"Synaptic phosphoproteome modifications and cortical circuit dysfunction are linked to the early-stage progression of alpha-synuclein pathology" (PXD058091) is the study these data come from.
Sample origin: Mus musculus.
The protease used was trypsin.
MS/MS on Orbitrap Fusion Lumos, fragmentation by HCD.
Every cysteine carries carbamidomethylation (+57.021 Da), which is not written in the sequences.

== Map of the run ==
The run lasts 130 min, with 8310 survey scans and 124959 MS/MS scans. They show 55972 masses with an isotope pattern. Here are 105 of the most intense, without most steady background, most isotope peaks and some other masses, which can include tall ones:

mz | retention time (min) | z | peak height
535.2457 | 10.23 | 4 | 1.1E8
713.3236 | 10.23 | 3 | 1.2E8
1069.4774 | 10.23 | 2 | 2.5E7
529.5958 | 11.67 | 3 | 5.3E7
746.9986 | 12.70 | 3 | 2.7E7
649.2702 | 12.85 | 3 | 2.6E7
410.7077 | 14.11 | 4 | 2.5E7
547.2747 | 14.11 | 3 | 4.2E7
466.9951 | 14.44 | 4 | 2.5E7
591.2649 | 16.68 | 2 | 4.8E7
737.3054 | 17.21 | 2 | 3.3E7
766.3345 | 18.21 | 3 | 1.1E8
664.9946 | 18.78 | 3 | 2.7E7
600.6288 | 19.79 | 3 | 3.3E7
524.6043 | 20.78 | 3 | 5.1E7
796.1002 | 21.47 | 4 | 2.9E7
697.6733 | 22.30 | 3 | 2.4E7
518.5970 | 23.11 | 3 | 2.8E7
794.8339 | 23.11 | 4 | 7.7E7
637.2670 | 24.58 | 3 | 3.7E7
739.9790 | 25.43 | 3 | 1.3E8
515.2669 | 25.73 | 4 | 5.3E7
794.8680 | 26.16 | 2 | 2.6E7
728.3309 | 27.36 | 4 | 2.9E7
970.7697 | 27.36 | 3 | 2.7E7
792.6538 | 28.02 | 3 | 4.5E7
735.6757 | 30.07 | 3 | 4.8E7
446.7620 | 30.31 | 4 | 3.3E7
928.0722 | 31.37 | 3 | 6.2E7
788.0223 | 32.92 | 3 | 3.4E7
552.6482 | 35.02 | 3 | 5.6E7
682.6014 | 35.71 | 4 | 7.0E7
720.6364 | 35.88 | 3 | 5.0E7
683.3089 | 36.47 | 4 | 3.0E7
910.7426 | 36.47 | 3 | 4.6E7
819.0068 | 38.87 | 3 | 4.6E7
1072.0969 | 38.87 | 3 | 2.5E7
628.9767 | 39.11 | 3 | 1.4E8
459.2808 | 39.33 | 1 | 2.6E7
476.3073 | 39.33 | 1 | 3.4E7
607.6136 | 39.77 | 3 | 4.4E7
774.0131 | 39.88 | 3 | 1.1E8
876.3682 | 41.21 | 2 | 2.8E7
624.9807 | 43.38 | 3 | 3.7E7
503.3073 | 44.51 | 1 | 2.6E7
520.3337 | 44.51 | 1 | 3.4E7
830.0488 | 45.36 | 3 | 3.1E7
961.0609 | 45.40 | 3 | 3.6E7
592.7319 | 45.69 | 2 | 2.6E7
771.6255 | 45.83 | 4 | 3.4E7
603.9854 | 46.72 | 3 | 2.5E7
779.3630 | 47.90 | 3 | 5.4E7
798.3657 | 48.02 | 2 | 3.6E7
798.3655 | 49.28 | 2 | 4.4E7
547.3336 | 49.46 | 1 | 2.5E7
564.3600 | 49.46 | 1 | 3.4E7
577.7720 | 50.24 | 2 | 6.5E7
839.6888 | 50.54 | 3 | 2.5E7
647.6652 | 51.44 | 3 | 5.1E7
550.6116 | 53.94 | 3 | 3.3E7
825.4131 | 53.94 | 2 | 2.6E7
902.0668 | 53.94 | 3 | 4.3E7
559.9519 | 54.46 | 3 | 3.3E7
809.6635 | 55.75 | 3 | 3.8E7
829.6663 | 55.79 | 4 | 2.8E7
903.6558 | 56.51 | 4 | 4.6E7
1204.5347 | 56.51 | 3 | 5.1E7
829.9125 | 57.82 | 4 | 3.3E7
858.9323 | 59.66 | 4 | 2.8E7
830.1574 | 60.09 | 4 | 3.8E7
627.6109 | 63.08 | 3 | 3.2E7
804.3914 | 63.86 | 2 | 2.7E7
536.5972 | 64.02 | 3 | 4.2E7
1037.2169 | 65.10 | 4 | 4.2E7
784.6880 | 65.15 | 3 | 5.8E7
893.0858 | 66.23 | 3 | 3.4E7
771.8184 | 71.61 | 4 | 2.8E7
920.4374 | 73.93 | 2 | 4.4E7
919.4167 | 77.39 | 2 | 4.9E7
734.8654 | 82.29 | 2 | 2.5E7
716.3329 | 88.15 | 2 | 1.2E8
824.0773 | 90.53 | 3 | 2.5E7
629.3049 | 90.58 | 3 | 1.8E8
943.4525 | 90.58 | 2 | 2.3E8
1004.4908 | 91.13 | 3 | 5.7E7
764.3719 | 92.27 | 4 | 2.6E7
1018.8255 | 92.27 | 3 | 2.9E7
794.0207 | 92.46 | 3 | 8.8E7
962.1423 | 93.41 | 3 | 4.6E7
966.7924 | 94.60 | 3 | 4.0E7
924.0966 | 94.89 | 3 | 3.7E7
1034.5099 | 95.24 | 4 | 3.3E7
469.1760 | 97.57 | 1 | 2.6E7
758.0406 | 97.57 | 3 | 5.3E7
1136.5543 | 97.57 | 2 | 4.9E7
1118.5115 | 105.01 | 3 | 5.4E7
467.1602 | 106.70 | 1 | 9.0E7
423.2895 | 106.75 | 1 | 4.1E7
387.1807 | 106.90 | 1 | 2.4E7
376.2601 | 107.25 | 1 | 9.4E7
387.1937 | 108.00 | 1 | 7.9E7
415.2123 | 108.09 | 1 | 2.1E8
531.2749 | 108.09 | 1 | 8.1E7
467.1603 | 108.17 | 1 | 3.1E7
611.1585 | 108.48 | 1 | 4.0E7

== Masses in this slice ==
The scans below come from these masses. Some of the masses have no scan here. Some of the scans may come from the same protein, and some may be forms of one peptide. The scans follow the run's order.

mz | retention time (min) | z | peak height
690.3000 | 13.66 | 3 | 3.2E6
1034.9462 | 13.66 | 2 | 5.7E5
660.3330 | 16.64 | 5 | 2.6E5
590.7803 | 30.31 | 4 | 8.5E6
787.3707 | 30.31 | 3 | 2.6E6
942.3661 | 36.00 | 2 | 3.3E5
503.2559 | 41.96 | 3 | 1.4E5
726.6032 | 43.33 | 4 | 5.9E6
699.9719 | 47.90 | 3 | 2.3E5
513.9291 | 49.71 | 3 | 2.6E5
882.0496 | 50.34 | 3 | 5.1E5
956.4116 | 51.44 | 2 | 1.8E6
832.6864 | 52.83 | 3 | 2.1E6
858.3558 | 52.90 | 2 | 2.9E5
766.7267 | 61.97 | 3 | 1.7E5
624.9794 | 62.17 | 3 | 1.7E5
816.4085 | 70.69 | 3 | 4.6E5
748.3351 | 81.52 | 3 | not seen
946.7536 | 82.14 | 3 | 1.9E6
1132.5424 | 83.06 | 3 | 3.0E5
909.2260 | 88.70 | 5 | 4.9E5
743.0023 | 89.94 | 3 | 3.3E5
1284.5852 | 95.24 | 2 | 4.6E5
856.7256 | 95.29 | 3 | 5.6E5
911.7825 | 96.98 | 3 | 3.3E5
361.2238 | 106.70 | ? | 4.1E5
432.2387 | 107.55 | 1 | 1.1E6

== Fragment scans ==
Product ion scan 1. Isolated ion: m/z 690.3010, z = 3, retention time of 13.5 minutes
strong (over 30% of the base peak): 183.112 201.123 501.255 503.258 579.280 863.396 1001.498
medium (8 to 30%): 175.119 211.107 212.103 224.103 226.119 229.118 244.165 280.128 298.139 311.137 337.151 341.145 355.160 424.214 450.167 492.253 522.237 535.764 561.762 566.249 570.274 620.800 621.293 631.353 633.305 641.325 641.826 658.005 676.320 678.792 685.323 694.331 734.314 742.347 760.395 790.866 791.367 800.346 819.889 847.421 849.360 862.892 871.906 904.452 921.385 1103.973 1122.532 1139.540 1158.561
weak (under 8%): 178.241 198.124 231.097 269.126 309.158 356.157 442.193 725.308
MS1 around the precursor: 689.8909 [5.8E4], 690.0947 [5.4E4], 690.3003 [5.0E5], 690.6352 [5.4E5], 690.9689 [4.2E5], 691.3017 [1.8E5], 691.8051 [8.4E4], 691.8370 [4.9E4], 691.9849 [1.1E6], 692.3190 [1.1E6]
Annotated peaks:
ion	m/z
y1	175.119
y5	503.258
y6	631.353
y7	760.395
y8	847.421
y8(2+)	424.214
y9	904.452
y10	1001.498
y10(2+)	501.255
y13(2+)	678.792
y15(2+)	800.346
b2	229.118
y10-18(2+)	492.253
y11-98(2+)	535.764
y12-98(2+)	579.280
y14-98(2+)	694.331
y14-18(2+)	734.314
y18-98(2+)	871.906
b2-18	211.107
b3-18	298.139
b4-18	355.160
b6-18	566.249
a2	201.123
int PN	212.103
int ET	231.097
int GPN	269.126
int PNE	341.145
int SGPN	356.157
int PNET	442.193
Proposed peptide: EVSGPNETSS(+79.97)PGSEKPSGSR (confidence 95%)
Source protein: SRC kinase signaling inhibitor 1 (Srcin1, Q9QWI6)

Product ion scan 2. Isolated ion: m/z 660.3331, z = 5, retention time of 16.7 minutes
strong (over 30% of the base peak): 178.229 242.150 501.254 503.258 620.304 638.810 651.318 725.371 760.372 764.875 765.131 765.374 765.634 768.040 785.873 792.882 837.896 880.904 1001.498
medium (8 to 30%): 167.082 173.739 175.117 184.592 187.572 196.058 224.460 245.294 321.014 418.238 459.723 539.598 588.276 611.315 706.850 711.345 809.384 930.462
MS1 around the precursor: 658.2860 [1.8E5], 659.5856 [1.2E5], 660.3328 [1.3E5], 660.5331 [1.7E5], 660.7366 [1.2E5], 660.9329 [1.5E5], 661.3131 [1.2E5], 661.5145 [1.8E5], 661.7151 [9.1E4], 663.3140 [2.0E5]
Against scan 1, this peptide measures about 1228.75 Da heavier. The peaks in common include scan 1's y1, y5, y10 and y10(2+).
Annotated peaks:
ion	m/z
y1	175.117
y5	503.258
y10	1001.498
y10(2+)	501.254
y13(2+)	638.810
y18(2+)	880.904
b2	242.150
Proposed peptide: IQAQQQATKPSKEVSGPNETSSPGSEKPSGSR (confidence 90%)
Source protein: SRC kinase signaling inhibitor 1 (Srcin1, Q9QWI6)

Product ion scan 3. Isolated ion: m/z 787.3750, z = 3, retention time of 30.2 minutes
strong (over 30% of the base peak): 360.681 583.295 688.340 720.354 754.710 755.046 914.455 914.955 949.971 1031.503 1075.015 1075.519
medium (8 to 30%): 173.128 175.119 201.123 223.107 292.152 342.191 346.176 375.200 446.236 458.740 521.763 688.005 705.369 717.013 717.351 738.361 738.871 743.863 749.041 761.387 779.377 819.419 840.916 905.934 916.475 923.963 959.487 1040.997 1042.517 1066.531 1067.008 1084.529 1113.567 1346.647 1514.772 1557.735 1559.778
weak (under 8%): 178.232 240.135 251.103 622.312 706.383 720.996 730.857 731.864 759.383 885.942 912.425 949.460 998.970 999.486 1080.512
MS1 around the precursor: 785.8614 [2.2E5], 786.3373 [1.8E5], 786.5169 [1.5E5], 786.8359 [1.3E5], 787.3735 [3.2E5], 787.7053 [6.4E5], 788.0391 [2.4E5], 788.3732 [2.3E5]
Annotated peaks:
ion	m/z
y1	175.119
y3	375.200
y4	446.236
y5	583.295
y5(2+)	292.152
y6	720.354
y6(2+)	360.681
y7	819.419
y8	916.475
y8(2+)	458.740
y19(2+)	998.970
b2	201.123
b7	705.369
y10-98	1042.517
y10-98(2+)	521.763
y11-98	1113.567
y14-98(2+)	730.857
y15-98(2+)	779.377
y17-98(2+)	885.942
y18-98(2+)	914.455
y19-98(2+)	949.971
y20-98(2+)	1031.503
y21-98(2+)	1075.015
b3-18	346.176
b7-17	688.340
b14-98	1346.647
a2	173.128
p-98(3+)	754.710
int SY-28	223.107
int SY	251.103
int AGGR	342.191
p-98(3+)+i	755.046
y18-98(2+)+i	914.955
y21-98(2+)+i	1075.519
Proposed peptide: LSYAGGRPPSYAGS(+79.97)PVHHAAER (confidence 90%)
Source protein: SRC kinase signaling inhibitor 1 (Srcin1, Q9QWI6)

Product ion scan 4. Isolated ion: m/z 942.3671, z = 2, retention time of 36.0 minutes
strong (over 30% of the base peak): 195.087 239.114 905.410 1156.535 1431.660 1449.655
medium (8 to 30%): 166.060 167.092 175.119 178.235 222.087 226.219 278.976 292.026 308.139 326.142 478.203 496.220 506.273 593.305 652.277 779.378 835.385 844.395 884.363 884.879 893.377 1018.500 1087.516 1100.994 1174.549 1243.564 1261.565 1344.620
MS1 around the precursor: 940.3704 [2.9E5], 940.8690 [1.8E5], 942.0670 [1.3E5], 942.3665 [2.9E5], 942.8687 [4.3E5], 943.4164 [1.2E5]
Annotated peaks:
ion	m/z
y1	175.119
y4	506.273
y5	593.305
b2	239.114
b3	326.142
y9-98	905.410
y10-98	1018.500
b3-18	308.139
b5-98	496.220
p-98(2+)	893.377
Proposed peptide: THSTS(+79.97)SSIGS(+79.97)GESPFSR (confidence 35%); or THSTSS(+79.97)SIGS(+79.97)GESPFSR (confidence 20%); or THSTSSS(+79.97)IGS(+79.97)GESPFSR (confidence 20%); or THS(+79.97)TSSSIGS(+79.97)GESPFSR (confidence 10%)
The site of the modification is ambiguous.
Source protein: Protein NDRG3 (Ndrg3, Q9QYF9)

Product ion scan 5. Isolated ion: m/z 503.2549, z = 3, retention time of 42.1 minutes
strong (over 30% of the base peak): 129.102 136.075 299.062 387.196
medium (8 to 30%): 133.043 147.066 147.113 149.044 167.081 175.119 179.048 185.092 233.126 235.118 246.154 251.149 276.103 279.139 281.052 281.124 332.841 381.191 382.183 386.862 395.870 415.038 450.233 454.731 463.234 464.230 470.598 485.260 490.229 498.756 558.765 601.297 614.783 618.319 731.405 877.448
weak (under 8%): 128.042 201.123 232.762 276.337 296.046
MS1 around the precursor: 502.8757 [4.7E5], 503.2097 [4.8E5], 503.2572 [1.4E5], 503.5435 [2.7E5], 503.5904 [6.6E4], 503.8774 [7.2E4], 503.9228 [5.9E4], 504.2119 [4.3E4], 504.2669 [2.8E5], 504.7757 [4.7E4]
Annotated peaks:
ion	m/z
y1	175.119
y2	246.154
y4	490.229
y5	618.319
y6	731.405
y5-17	601.297
b2-98	167.081
b3-98	281.124
b10-17(2+)	558.765
p-98(3+)	470.598
Proposed peptide: S(+79.97)PNTAILIKDEAR (confidence 90%); or SPNT(+79.97)AILIKDEAR (confidence 5%)
The site of the modification is ambiguous.
Source protein: SRC kinase signaling inhibitor 1 (Srcin1, Q9QWI6)

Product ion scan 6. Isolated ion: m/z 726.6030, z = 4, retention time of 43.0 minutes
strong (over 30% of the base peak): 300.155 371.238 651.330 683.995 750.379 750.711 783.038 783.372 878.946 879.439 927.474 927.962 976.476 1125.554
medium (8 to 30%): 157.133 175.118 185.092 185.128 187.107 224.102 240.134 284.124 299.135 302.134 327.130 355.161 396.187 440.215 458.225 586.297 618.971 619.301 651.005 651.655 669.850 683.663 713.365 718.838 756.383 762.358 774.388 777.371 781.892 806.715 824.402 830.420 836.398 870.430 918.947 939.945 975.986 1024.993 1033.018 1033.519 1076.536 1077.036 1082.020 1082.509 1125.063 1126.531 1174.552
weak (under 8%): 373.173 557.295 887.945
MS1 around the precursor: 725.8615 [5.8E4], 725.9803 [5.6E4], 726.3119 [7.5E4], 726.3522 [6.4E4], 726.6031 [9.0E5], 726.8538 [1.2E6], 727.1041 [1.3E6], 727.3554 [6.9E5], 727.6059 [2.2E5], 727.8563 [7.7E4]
Annotated peaks:
ion	m/z
y1	175.118
y3	371.238
y13(2+)	718.838
y14(2+)	762.358
y17(3+)	618.971
y18(2+)	976.476
y19(2+)	1024.993
y19(3+)	683.663
y21(2+)	1082.020
y23(3+)	783.038
y24(3+)	806.715
b2	185.128
b3	300.155
b6	557.295
b22(2+)	1033.519
b23(2+)	1077.036
y13-98(2+)	669.850
y14-98(2+)	713.365
y15-98(2+)	781.892
y16-98(2+)	830.420
y17-98(2+)	878.946
y17-18(2+)	918.947
y18-98(2+)	927.474
y21-98(2+)	1033.018
y22-98(2+)	1076.536
y23-98(2+)	1125.063
b21-18(2+)	975.986
b25-18(2+)	1174.552
a2	157.133
int PS	185.092
int VS	187.107
int DVS-18	284.124
int PSGG	299.135
int DVS	302.134
int ADVS	373.173
int PSGGP	396.187
y17(3+)+i	619.301
y19(3+)+i	683.995
y23(3+)+i	783.372
Proposed peptide: LADVSAPSGGPPPPHSPYSGPPSRGS(+79.97)PVR (confidence 45%); or LADVSAPSGGPPPPHSPYS(+79.97)GPPSRGSPVR (confidence 40%); or LADVSAPSGGPPPPHSPYSGPPS(+79.97)RGSPVR (confidence 10%)
The site of the modification is ambiguous.
Source protein: SRC kinase signaling inhibitor 1 (Srcin1, Q9QWI6)

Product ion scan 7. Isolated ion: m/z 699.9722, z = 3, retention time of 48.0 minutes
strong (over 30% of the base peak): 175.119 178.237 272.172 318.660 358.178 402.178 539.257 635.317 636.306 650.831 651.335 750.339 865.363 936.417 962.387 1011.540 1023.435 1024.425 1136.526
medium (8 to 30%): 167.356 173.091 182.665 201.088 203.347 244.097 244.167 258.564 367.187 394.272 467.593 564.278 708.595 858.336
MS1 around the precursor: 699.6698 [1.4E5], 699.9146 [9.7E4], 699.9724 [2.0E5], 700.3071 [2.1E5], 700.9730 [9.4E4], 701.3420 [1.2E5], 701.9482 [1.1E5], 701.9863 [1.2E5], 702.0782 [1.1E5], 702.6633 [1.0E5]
Annotated peaks:
ion	m/z
y1	175.119
y2	272.172
y4	564.278
y5	635.317
y6	750.339
y7	865.363
y8	936.417
y9	1023.435
y10	1136.526
y15(2+)	858.336
b8	962.387
b5-98	539.257
b6-98	636.306
b6-98(2+)	318.660
b7-98(2+)	367.187
int AE-28	173.091
int AE	201.088
Proposed peptide: PERSS(+79.97)PPMLSADDAEYPR (confidence 75%); or PERS(+79.97)SPPMLSADDAEYPR (confidence 20%)
The site of the modification is ambiguous.
Source protein: SRC kinase signaling inhibitor 1 (Srcin1, Q9QWI6)

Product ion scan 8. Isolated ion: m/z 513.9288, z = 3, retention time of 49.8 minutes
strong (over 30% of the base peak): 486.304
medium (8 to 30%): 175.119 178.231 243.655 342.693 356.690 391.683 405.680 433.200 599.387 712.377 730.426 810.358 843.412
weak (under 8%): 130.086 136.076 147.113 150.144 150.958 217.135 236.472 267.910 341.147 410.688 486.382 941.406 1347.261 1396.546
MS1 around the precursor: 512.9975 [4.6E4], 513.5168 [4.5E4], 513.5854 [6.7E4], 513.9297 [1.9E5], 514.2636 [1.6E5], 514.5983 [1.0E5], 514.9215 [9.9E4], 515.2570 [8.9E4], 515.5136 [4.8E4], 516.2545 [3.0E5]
Annotated peaks:
ion	m/z
y1	175.119
y4	486.304
y4(2+)	243.655
y5	599.387
y6	730.426
b7	810.358
b7(2+)	405.680
b8	941.406
b7-98	712.377
b7-98(2+)	356.690
b8-98	843.412
Proposed peptide: RKS(+79.97)DSGVMLPTLR (confidence 45%); or RKSDS(+79.97)GVMLPTLR (confidence 45%)
The site of the modification is ambiguous.
Source protein: DENN domain-containing protein 5B (Dennd5b, A2RSQ0)

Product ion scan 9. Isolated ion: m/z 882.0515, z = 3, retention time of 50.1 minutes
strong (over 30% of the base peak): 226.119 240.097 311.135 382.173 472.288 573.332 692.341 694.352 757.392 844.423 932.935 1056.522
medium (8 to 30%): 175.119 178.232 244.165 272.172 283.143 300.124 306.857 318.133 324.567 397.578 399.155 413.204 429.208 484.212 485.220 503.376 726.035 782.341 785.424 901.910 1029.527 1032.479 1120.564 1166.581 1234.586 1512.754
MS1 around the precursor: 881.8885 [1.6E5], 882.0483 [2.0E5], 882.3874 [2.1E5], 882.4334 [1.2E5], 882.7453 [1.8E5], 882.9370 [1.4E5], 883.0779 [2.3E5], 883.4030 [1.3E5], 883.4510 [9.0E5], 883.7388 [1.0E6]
Annotated peaks:
ion	m/z
y4	429.208
y7	694.352
y10	1056.522
b2	240.097
b3	311.135
b4	382.173
a3	283.143
Proposed peptide: (-17.03)-QQAAYYAQTS(+79.97)PQGMPQHPPAPQGQ (confidence 50%); or (-17.03)-QQAAYY(+79.97)AQTSPQGMPQHPPAPQGQ (confidence 25%); or (-17.03)-QQAAY(+79.97)YAQTSPQGMPQHPPAPQGQ (confidence 10%); or (-17.03)-QQAAYYAQT(+79.97)SPQGMPQHPPAPQGQ (confidence 5%)
The site of the modification is ambiguous.
Source protein: Far upstream element-binding protein 1 (Fubp1, A0A0G2JGW9)

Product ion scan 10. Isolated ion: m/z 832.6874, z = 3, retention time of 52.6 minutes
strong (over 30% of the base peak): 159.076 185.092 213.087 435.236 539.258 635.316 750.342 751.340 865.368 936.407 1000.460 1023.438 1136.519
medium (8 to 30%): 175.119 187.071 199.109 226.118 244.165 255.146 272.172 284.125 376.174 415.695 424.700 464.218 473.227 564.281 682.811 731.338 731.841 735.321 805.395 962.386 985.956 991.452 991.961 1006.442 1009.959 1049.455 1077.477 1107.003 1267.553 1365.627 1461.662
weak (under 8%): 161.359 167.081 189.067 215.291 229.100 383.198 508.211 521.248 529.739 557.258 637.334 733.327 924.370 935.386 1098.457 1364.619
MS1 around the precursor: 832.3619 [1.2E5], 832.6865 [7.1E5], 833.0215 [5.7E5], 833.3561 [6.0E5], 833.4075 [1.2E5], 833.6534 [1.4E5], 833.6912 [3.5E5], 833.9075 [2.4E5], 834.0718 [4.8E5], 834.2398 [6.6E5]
Annotated peaks:
ion	m/z
y1	175.119
y2	272.172
y3	435.236
y4	564.281
y5	635.316
y6	750.342
y7	865.368
y8	936.407
y9	1023.438
y10	1136.519
y11	1267.553
y12	1364.619
y12(2+)	682.811
y13	1461.662
y13(2+)	731.338
y18(2+)	1049.455
b2	187.071
b3	284.125
y2-17	255.146
y18-98(2+)	1000.460
y19-17(2+)	1098.457
b14-98(2+)	731.841
a2	159.076
int PD-28	185.092
int PD	213.087
int PM	229.100
Proposed peptide: GEPDPERSS(+79.97)PPMLSADDAEYPR (confidence 80%); or GEPDPERS(+79.97)SPPMLSADDAEYPR (confidence 15%)
The site of the modification is ambiguous.
Source protein: SRC kinase signaling inhibitor 1 (Srcin1, Q9QWI6)

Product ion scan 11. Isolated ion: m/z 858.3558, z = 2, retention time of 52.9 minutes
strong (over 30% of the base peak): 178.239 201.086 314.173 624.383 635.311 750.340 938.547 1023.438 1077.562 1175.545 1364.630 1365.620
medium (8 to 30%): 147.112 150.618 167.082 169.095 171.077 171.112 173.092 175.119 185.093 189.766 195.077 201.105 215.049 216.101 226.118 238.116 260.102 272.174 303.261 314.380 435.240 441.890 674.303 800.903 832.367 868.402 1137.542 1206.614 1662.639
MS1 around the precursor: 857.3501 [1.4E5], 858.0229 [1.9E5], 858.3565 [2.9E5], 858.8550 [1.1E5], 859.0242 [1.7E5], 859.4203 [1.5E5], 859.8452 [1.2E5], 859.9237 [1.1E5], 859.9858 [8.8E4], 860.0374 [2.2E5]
Annotated peaks:
ion	m/z
y1	175.119
y2	272.174
y3	435.240
y5	635.311
y6	750.340
y9	1023.438
y12	1364.630
y12-17(2+)	674.303
b9-98	868.402
Proposed peptide: S(+79.97)SPPMLSADDAEYPR (confidence 50%); or SS(+79.97)PPMLSADDAEYPR (confidence 45%)
The site of the modification is ambiguous.
Source protein: SRC kinase signaling inhibitor 1 (Srcin1, Q9QWI6)

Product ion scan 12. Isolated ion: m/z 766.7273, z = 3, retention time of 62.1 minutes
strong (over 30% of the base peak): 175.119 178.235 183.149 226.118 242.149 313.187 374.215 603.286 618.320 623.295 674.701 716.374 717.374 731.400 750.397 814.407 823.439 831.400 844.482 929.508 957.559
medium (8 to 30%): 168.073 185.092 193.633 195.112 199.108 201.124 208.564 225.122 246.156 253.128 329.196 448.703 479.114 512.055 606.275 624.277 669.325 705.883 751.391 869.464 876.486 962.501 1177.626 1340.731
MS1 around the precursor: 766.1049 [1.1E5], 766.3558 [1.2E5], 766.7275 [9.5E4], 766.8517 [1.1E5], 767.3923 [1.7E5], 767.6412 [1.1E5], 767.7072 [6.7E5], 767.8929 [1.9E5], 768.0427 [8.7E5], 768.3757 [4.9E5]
Compared with scan 5, this peptide measures about 790.42 Da heavier. Shared peaks include that scan's y1, y2, y5 and y6.
Annotated peaks:
ion	m/z
y1	175.119
y2	246.156
y5	618.320
y6	731.400
y7	844.482
y8	957.559
y12	1340.731
b17(2+)	962.501
Proposed peptide: LTM(+15.99)GMLKS(+79.97)PNTAILIKDEAR (confidence 55%); or LT(+79.97)MGM(+15.99)LKSPNTAILIKDEAR (confidence 15%); or LT(+79.97)M(+15.99)GMLKSPNTAILIKDEAR (confidence 15%)
The site of the modification is ambiguous.
Source protein: SRC kinase signaling inhibitor 1 (Srcin1, Q9QWI6)

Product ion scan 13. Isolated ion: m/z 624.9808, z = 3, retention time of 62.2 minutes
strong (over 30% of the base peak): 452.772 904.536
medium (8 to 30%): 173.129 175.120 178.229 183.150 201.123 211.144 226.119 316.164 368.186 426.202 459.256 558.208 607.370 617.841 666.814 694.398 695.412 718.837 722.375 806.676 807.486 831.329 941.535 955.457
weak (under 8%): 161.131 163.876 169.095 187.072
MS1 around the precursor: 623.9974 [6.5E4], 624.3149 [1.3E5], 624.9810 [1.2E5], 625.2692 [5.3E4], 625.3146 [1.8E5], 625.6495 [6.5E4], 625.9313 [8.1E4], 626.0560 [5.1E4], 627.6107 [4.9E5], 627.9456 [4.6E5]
Annotated peaks:
ion	m/z
y1	175.120
y5	607.370
y6	694.398
y7	807.486
y8	904.536
y8(2+)	452.772
int SL-28	173.129
int PL-28	183.150
int SL	201.123
int PL	211.144
Proposed peptide: S(+79.97)DSQASLTVPLSPHVVR (confidence 30%); or SDS(+79.97)QASLTVPLSPHVVR (confidence 25%); or SDSQAS(+79.97)LTVPLSPHVVR (confidence 25%); or SDSQASLT(+79.97)VPLSPHVVR (confidence 10%)
The site of the modification is ambiguous.
Source protein: Guanine nucleotide exchange protein SMCR8 (Smcr8, Q3UMB5)

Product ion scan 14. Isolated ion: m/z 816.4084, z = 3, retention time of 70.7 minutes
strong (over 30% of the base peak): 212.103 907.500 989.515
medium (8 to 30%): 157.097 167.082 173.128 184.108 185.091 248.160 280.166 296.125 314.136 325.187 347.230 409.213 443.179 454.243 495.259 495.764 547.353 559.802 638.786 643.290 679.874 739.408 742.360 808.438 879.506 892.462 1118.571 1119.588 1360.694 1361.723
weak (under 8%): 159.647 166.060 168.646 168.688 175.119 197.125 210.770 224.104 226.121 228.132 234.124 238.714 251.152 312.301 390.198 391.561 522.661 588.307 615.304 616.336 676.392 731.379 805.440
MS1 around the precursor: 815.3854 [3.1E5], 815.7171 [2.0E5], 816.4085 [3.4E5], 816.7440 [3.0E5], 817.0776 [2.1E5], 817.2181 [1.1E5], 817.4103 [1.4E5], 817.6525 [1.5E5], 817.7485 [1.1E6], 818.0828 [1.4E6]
Annotated peaks:
ion	m/z
y2	248.160
y3	347.230
y5	547.353
y6	676.392
y7	805.440
y8	892.462
y9	989.515
y9(2+)	495.259
y10	1118.571
y11(2+)	616.336
b2	185.091
b7	739.408
b2-18	167.082
b8-98	808.438
b9-98	907.500
b11-98(2+)	559.802
a2	157.097
int PN-28	184.108
int PN	212.103
int EPS-18	296.125
int EPS	314.136
int PNL	325.187
int EPSE	443.179
int PSEESL	643.290
y9(2+)+i	495.764
Proposed peptide: SPVLRADS(+79.97)VPNLEPSEESLVTK (confidence 90%); or S(+79.97)PVLRADSVPNLEPSEESLVTK (confidence 10%)
The site of the modification is ambiguous.
Source protein: Endoplasmic reticulum junction formation protein lunapark (Lnpk, Q7TQ95)

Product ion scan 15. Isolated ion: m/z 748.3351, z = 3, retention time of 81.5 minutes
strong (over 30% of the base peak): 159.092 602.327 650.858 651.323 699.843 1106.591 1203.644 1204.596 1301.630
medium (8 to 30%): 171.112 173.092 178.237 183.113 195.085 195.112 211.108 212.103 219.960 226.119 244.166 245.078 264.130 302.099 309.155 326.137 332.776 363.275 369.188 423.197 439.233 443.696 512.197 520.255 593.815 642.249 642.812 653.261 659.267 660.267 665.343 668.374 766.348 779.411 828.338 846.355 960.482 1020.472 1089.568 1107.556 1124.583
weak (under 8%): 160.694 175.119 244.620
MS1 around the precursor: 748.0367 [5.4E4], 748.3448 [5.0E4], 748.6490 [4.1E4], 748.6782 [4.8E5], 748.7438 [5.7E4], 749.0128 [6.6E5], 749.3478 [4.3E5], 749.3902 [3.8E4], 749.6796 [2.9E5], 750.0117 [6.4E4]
Annotated peaks:
ion	m/z
y2	244.166
y5	653.261
y6	766.348
y11	1301.630
y11(2+)	651.323
y12(2+)	699.843
b2	211.108
b3	326.137
b5	512.197
y6-98	668.374
y10-98	1106.591
y11-98	1203.644
y11-98(2+)	602.327
y11-17(2+)	642.812
y12-98(2+)	650.858
a2	183.113
int PP	195.112
int PN	212.103
int DE	245.078
int DEG	302.099
int PPN	309.155
int PPNN	423.197
int PNNL	439.233
int PPPNN	520.255
imm. W	159.092
Proposed peptide: (-17.03)-QVDEGM(+15.99)WPPPNNLLNQS(+79.97)PK (confidence 98%)
Source protein: SRC kinase signaling inhibitor 1 (Srcin1, Q9QWI6)

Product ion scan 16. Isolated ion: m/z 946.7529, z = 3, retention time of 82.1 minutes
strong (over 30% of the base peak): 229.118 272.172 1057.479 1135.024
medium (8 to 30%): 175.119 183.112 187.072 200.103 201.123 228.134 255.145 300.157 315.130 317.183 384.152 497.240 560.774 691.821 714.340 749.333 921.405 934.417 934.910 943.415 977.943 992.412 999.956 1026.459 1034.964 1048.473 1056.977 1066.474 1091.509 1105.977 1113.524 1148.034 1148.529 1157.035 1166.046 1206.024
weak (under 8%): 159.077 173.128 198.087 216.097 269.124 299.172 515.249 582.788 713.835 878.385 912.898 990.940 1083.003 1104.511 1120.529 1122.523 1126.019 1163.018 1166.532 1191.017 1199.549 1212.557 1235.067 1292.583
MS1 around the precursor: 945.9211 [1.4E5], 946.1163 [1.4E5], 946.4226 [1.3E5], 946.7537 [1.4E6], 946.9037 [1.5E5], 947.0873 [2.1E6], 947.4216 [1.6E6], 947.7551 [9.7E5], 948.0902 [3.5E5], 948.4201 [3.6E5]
Annotated peaks:
ion	m/z
y1	175.119
y2	272.172
y16(2+)	992.412
y18(2+)	1105.977
y20(2+)	1206.024
b2	229.118
b3	300.157
b5	515.249
b18(2+)	1057.479
y2-17	255.145
y10-98(2+)	582.788
y12-98(2+)	713.835
y16-98(2+)	943.415
y17-98(2+)	999.956
y18-98(2+)	1056.977
y19-98(2+)	1113.524
y20-98(2+)	1157.035
b5-18	497.240
b18-18(2+)	1048.473
b22-98(2+)	1235.067
a2	201.123
int DA-28	159.077
int DA	187.072
int QS-18	198.087
int AQ	200.103
int QS	216.097
int LN	228.134
int DAQ	315.130
y12-98(2+)+i	714.340
Proposed peptide: LDAQSLNLSQEDFDRYMSGQTS(+79.97)PR (confidence 85%); or LDAQSLNLSQEDFDRYMS(+79.97)GQTSPR (confidence 10%)
The site of the modification is ambiguous.
Source protein: Rab5 GDP/GTP exchange factor (Rabgef1, Q9JM13)

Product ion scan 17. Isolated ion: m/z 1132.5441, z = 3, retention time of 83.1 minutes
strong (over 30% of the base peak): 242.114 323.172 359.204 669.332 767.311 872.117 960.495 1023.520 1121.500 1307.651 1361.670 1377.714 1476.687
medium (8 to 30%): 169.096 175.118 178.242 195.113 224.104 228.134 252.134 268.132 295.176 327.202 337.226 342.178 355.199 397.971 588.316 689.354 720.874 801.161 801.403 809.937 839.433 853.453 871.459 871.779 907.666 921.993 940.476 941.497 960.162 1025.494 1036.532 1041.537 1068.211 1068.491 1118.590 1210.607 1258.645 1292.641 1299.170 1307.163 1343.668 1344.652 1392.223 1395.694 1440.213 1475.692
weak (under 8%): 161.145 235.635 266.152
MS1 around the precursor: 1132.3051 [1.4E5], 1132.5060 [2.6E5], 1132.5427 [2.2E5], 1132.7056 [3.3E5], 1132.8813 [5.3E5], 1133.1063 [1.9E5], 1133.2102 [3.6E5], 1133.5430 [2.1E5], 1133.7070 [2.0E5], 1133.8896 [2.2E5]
Annotated peaks:
ion	m/z
y1	175.118
y3	359.204
y7	767.311
y11	1121.500
y15	1475.692
b2	228.134
b3	342.178
b11	1118.590
b13	1292.641
y7-98	669.332
y9-98	839.433
y11-98	1023.520
y15-98	1377.714
y15-98(2+)	689.354
y19-98(2+)	871.459
b14-98	1361.670
b20-98(2+)	960.495
int PA	169.096
int PP	195.113
int PSG-18	224.104
int PSG	242.114
int PPG	252.134
int GLPS	355.199
y15+i	1476.687
Proposed peptide: LNNLSPASHLASSS(+79.97)PPPGLPSGLPSGLPSGS(+79.97)PSR (confidence 40%); or LNNLS(+79.97)PASHLASSSPPPGLPSGLPSGLPSGS(+79.97)PSR (confidence 15%); or LNNLSPASHLASSS(+79.97)PPPGLPSGLPSGLPS(+79.97)GSPSR (confidence 10%); or LNNLSPASHLAS(+79.97)SSPPPGLPSGLPSGLPSGS(+79.97)PSR (confidence 10%)
The site of the modification is ambiguous.
Source protein: SRC kinase signaling inhibitor 1 (Srcin1, Q9QWI6), if the peptide is right

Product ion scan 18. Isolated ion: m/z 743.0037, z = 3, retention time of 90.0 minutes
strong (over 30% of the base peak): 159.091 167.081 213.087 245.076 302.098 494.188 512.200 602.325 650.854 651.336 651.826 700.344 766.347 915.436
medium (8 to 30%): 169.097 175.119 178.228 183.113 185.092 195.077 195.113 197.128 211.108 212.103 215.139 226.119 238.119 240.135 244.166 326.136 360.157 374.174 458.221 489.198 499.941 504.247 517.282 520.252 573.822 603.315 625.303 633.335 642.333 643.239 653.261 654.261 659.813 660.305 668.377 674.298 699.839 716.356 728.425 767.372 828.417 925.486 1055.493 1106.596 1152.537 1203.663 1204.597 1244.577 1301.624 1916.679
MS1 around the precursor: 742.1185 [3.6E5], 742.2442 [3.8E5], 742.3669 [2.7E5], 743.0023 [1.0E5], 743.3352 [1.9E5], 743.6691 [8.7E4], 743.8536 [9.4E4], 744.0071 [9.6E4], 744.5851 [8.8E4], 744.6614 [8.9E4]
Relative to scan 15, the neutral mass is about 15.99 Da lighter. Shared peaks include that scan's b2, b3, b5, y2, y5, y6, y11 and y12(2+).
Annotated peaks:
ion	m/z
y2	244.166
y5	653.261
y6	766.347
y11	1301.624
y12(2+)	699.839
b2	211.108
b3	326.136
b5	512.200
b6	643.239
y6-98	668.377
y10-98	1106.596
y11-98	1203.663
y11-98(2+)	602.325
y12-98(2+)	650.854
b5-18	494.188
a2	183.113
int DEG	302.098
int PPPNN	520.252
int PPPNNL	633.335
imm. W	159.091
y12(2+)+i	700.344
Proposed peptide: (-17.03)-QVDEGMWPPPNNLLNQS(+79.97)PK (confidence 99%)
Source protein: SRC kinase signaling inhibitor 1 (Srcin1, Q9QWI6)

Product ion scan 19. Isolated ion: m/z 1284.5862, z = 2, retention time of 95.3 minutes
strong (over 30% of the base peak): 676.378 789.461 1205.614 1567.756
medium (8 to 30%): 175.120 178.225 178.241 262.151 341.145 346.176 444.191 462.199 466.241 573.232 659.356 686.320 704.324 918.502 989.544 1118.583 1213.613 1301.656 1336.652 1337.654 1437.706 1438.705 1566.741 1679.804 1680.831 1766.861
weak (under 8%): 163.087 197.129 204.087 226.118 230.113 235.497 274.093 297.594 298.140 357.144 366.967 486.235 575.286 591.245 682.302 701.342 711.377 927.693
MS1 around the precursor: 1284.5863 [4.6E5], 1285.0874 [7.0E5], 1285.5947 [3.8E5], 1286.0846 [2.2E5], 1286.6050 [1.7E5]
Annotated peaks:
ion	m/z
y1	175.120
y2	262.151
y4	466.241
y6	676.378
y7	789.461
y8	918.502
y9	989.544
y10	1118.583
y11	1205.614
y12	1336.652
y13	1437.706
y14	1566.741
y16	1766.861
y6-17	659.356
b3-18	346.176
b6-98	575.286
b7-98	704.324
y12+i	1337.654
y13+i	1438.705
y14+i	1567.756
Proposed peptide: LSYAS(+79.97)AESLETMSEAELPLGFSR (confidence 60%); or LS(+79.97)YASAESLETMSEAELPLGFSR (confidence 40%)
The site of the modification is ambiguous.
Source protein: SRC kinase signaling inhibitor 1 (Srcin1, Q9QWI6)

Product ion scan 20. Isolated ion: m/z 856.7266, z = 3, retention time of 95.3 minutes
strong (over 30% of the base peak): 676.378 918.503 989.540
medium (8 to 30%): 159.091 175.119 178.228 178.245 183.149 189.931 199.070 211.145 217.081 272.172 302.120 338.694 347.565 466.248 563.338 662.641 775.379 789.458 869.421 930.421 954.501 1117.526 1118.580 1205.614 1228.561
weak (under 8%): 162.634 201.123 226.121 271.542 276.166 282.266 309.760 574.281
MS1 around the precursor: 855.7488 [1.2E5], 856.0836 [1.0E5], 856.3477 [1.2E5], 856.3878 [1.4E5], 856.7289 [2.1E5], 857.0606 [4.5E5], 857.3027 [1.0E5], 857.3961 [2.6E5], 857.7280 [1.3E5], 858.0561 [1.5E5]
Annotated peaks:
ion	m/z
y1	175.119
y6	676.378
y6(2+)	338.694
y7	789.458
y8	918.503
y9	989.540
y10	1118.580
y11	1205.614
b2	201.123
int LP-28	183.149
int ES-18	199.070
int LP	211.145
int ES	217.081
Proposed peptide: LSYAS(+79.97)AESLETMSEAELPLGFSR (confidence 30%); or LSYASAES(+79.97)LETMSEAELPLGFSR (confidence 25%); or LSYASAESLET(+79.97)MSEAELPLGFSR (confidence 15%); or LSY(+79.97)ASAESLETMSEAELPLGFSR (confidence 10%)
The site of the modification is ambiguous.
Source protein: SRC kinase signaling inhibitor 1 (Srcin1, Q9QWI6)

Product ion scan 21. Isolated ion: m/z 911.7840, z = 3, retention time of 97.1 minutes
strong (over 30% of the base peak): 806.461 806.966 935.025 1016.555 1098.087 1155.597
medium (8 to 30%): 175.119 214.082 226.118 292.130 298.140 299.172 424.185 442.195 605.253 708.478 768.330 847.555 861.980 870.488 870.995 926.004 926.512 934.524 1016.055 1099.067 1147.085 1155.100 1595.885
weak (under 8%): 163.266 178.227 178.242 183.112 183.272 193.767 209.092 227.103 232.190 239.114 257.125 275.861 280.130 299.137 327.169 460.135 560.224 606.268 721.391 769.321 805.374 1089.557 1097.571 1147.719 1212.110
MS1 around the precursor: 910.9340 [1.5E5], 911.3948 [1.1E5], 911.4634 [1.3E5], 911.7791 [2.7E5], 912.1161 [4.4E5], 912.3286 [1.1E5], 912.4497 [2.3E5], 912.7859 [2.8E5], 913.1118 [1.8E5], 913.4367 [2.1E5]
Annotated peaks:
ion	m/z
y1	175.119
y6	708.478
y13(2+)	806.461
y14(2+)	870.488
y15(2+)	934.524
y16(2+)	1016.055
y17(2+)	1097.571
y18(2+)	1155.100
y7-17	847.555
y14-17(2+)	861.980
y15-17(2+)	926.004
b3-98	214.082
b4-98	327.169
b5-98	442.195
b6-98	605.253
b7-98	768.330
y14(2+)+i	870.995
y15-17(2+)+i	926.512
Proposed peptide: SGS(+79.97)LDYYQQPGMYWIRPPLLIR (confidence 45%); or S(+79.97)GSLDYYQQPGMYWIRPPLLIR (confidence 45%)
The site of the modification is ambiguous.
Source protein: non-specific serine/threonine protein kinase (Dclk1, H7BX36)

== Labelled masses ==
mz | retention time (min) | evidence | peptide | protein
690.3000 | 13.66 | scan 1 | EVSGPNETSS(+79.97)PGSEKPSGSR | Srcin1
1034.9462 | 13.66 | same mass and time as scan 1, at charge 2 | EVSGPNETSS(+79.97)PGSEKPSGSR | Srcin1
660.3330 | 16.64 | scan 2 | IQAQQQATKPSKEVSGPNETSSPGSEKPSGSR | Srcin1
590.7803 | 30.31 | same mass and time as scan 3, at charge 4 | LSYAGGRPPSYAGS(+79.97)PVHHAAER | Srcin1
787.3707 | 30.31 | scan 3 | LSYAGGRPPSYAGS(+79.97)PVHHAAER | Srcin1
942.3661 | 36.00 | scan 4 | THSTS(+79.97)SSIGS(+79.97)GESPFSR (site uncertain) | Ndrg3
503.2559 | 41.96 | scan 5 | S(+79.97)PNTAILIKDEAR (site uncertain) | Srcin1
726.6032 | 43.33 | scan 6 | LADVSAPSGGPPPPHSPYSGPPSRGS(+79.97)PVR (site uncertain) | Srcin1
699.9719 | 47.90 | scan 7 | PERSS(+79.97)PPMLSADDAEYPR (site uncertain) | Srcin1
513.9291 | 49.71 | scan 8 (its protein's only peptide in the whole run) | RKS(+79.97)DSGVMLPTLR (site uncertain) | Dennd5b (rests on one peptide)
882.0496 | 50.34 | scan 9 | (-17.03)-QQAAYYAQTS(+79.97)PQGMPQHPPAPQGQ (site uncertain) | Fubp1
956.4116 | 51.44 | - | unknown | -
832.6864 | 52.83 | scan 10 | GEPDPERSS(+79.97)PPMLSADDAEYPR (site uncertain) | Srcin1
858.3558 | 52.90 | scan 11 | S(+79.97)SPPMLSADDAEYPR (site uncertain) | Srcin1
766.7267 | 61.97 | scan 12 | LTM(+15.99)GMLKS(+79.97)PNTAILIKDEAR (site uncertain) | Srcin1
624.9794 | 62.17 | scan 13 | S(+79.97)DSQASLTVPLSPHVVR (site uncertain) | Smcr8
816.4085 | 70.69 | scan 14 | SPVLRADS(+79.97)VPNLEPSEESLVTK (site uncertain) | Lnpk
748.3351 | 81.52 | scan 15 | (-17.03)-QVDEGM(+15.99)WPPPNNLLNQS(+79.97)PK | Srcin1
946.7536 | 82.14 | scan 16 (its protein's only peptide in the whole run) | LDAQSLNLSQEDFDRYMSGQTS(+79.97)PR (site uncertain) | Rabgef1 (rests on one peptide)
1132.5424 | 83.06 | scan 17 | LNNLSPASHLASSS(+79.97)PPPGLPSGLPSGLPSGS(+79.97)PSR (only a guess) | Srcin1, if the peptide is right
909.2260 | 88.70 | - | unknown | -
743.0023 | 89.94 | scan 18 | (-17.03)-QVDEGMWPPPNNLLNQS(+79.97)PK | Srcin1
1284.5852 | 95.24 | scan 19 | LSYAS(+79.97)AESLETMSEAELPLGFSR (site uncertain) | Srcin1
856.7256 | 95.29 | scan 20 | LSYAS(+79.97)AESLETMSEAELPLGFSR (site uncertain) | Srcin1
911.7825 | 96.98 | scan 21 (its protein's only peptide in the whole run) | SGS(+79.97)LDYYQQPGMYWIRPPLLIR (site uncertain) | Dclk1 (rests on one peptide)
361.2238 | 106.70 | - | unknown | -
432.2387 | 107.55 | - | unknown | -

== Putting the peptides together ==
- Scans 1, 2, 3, 5, 6, 7, 10, 11, 12, 15, 18, 19 and 20: 11 peptides of SRC kinase signaling inhibitor 1 (Srcin1, Q9QWI6). These scans cover residues 39-60, 204-226, 286-305, 398-419, 544-572, 895-913 and 1201-1232 of its 1250 residues. Scan 17 may belong here too.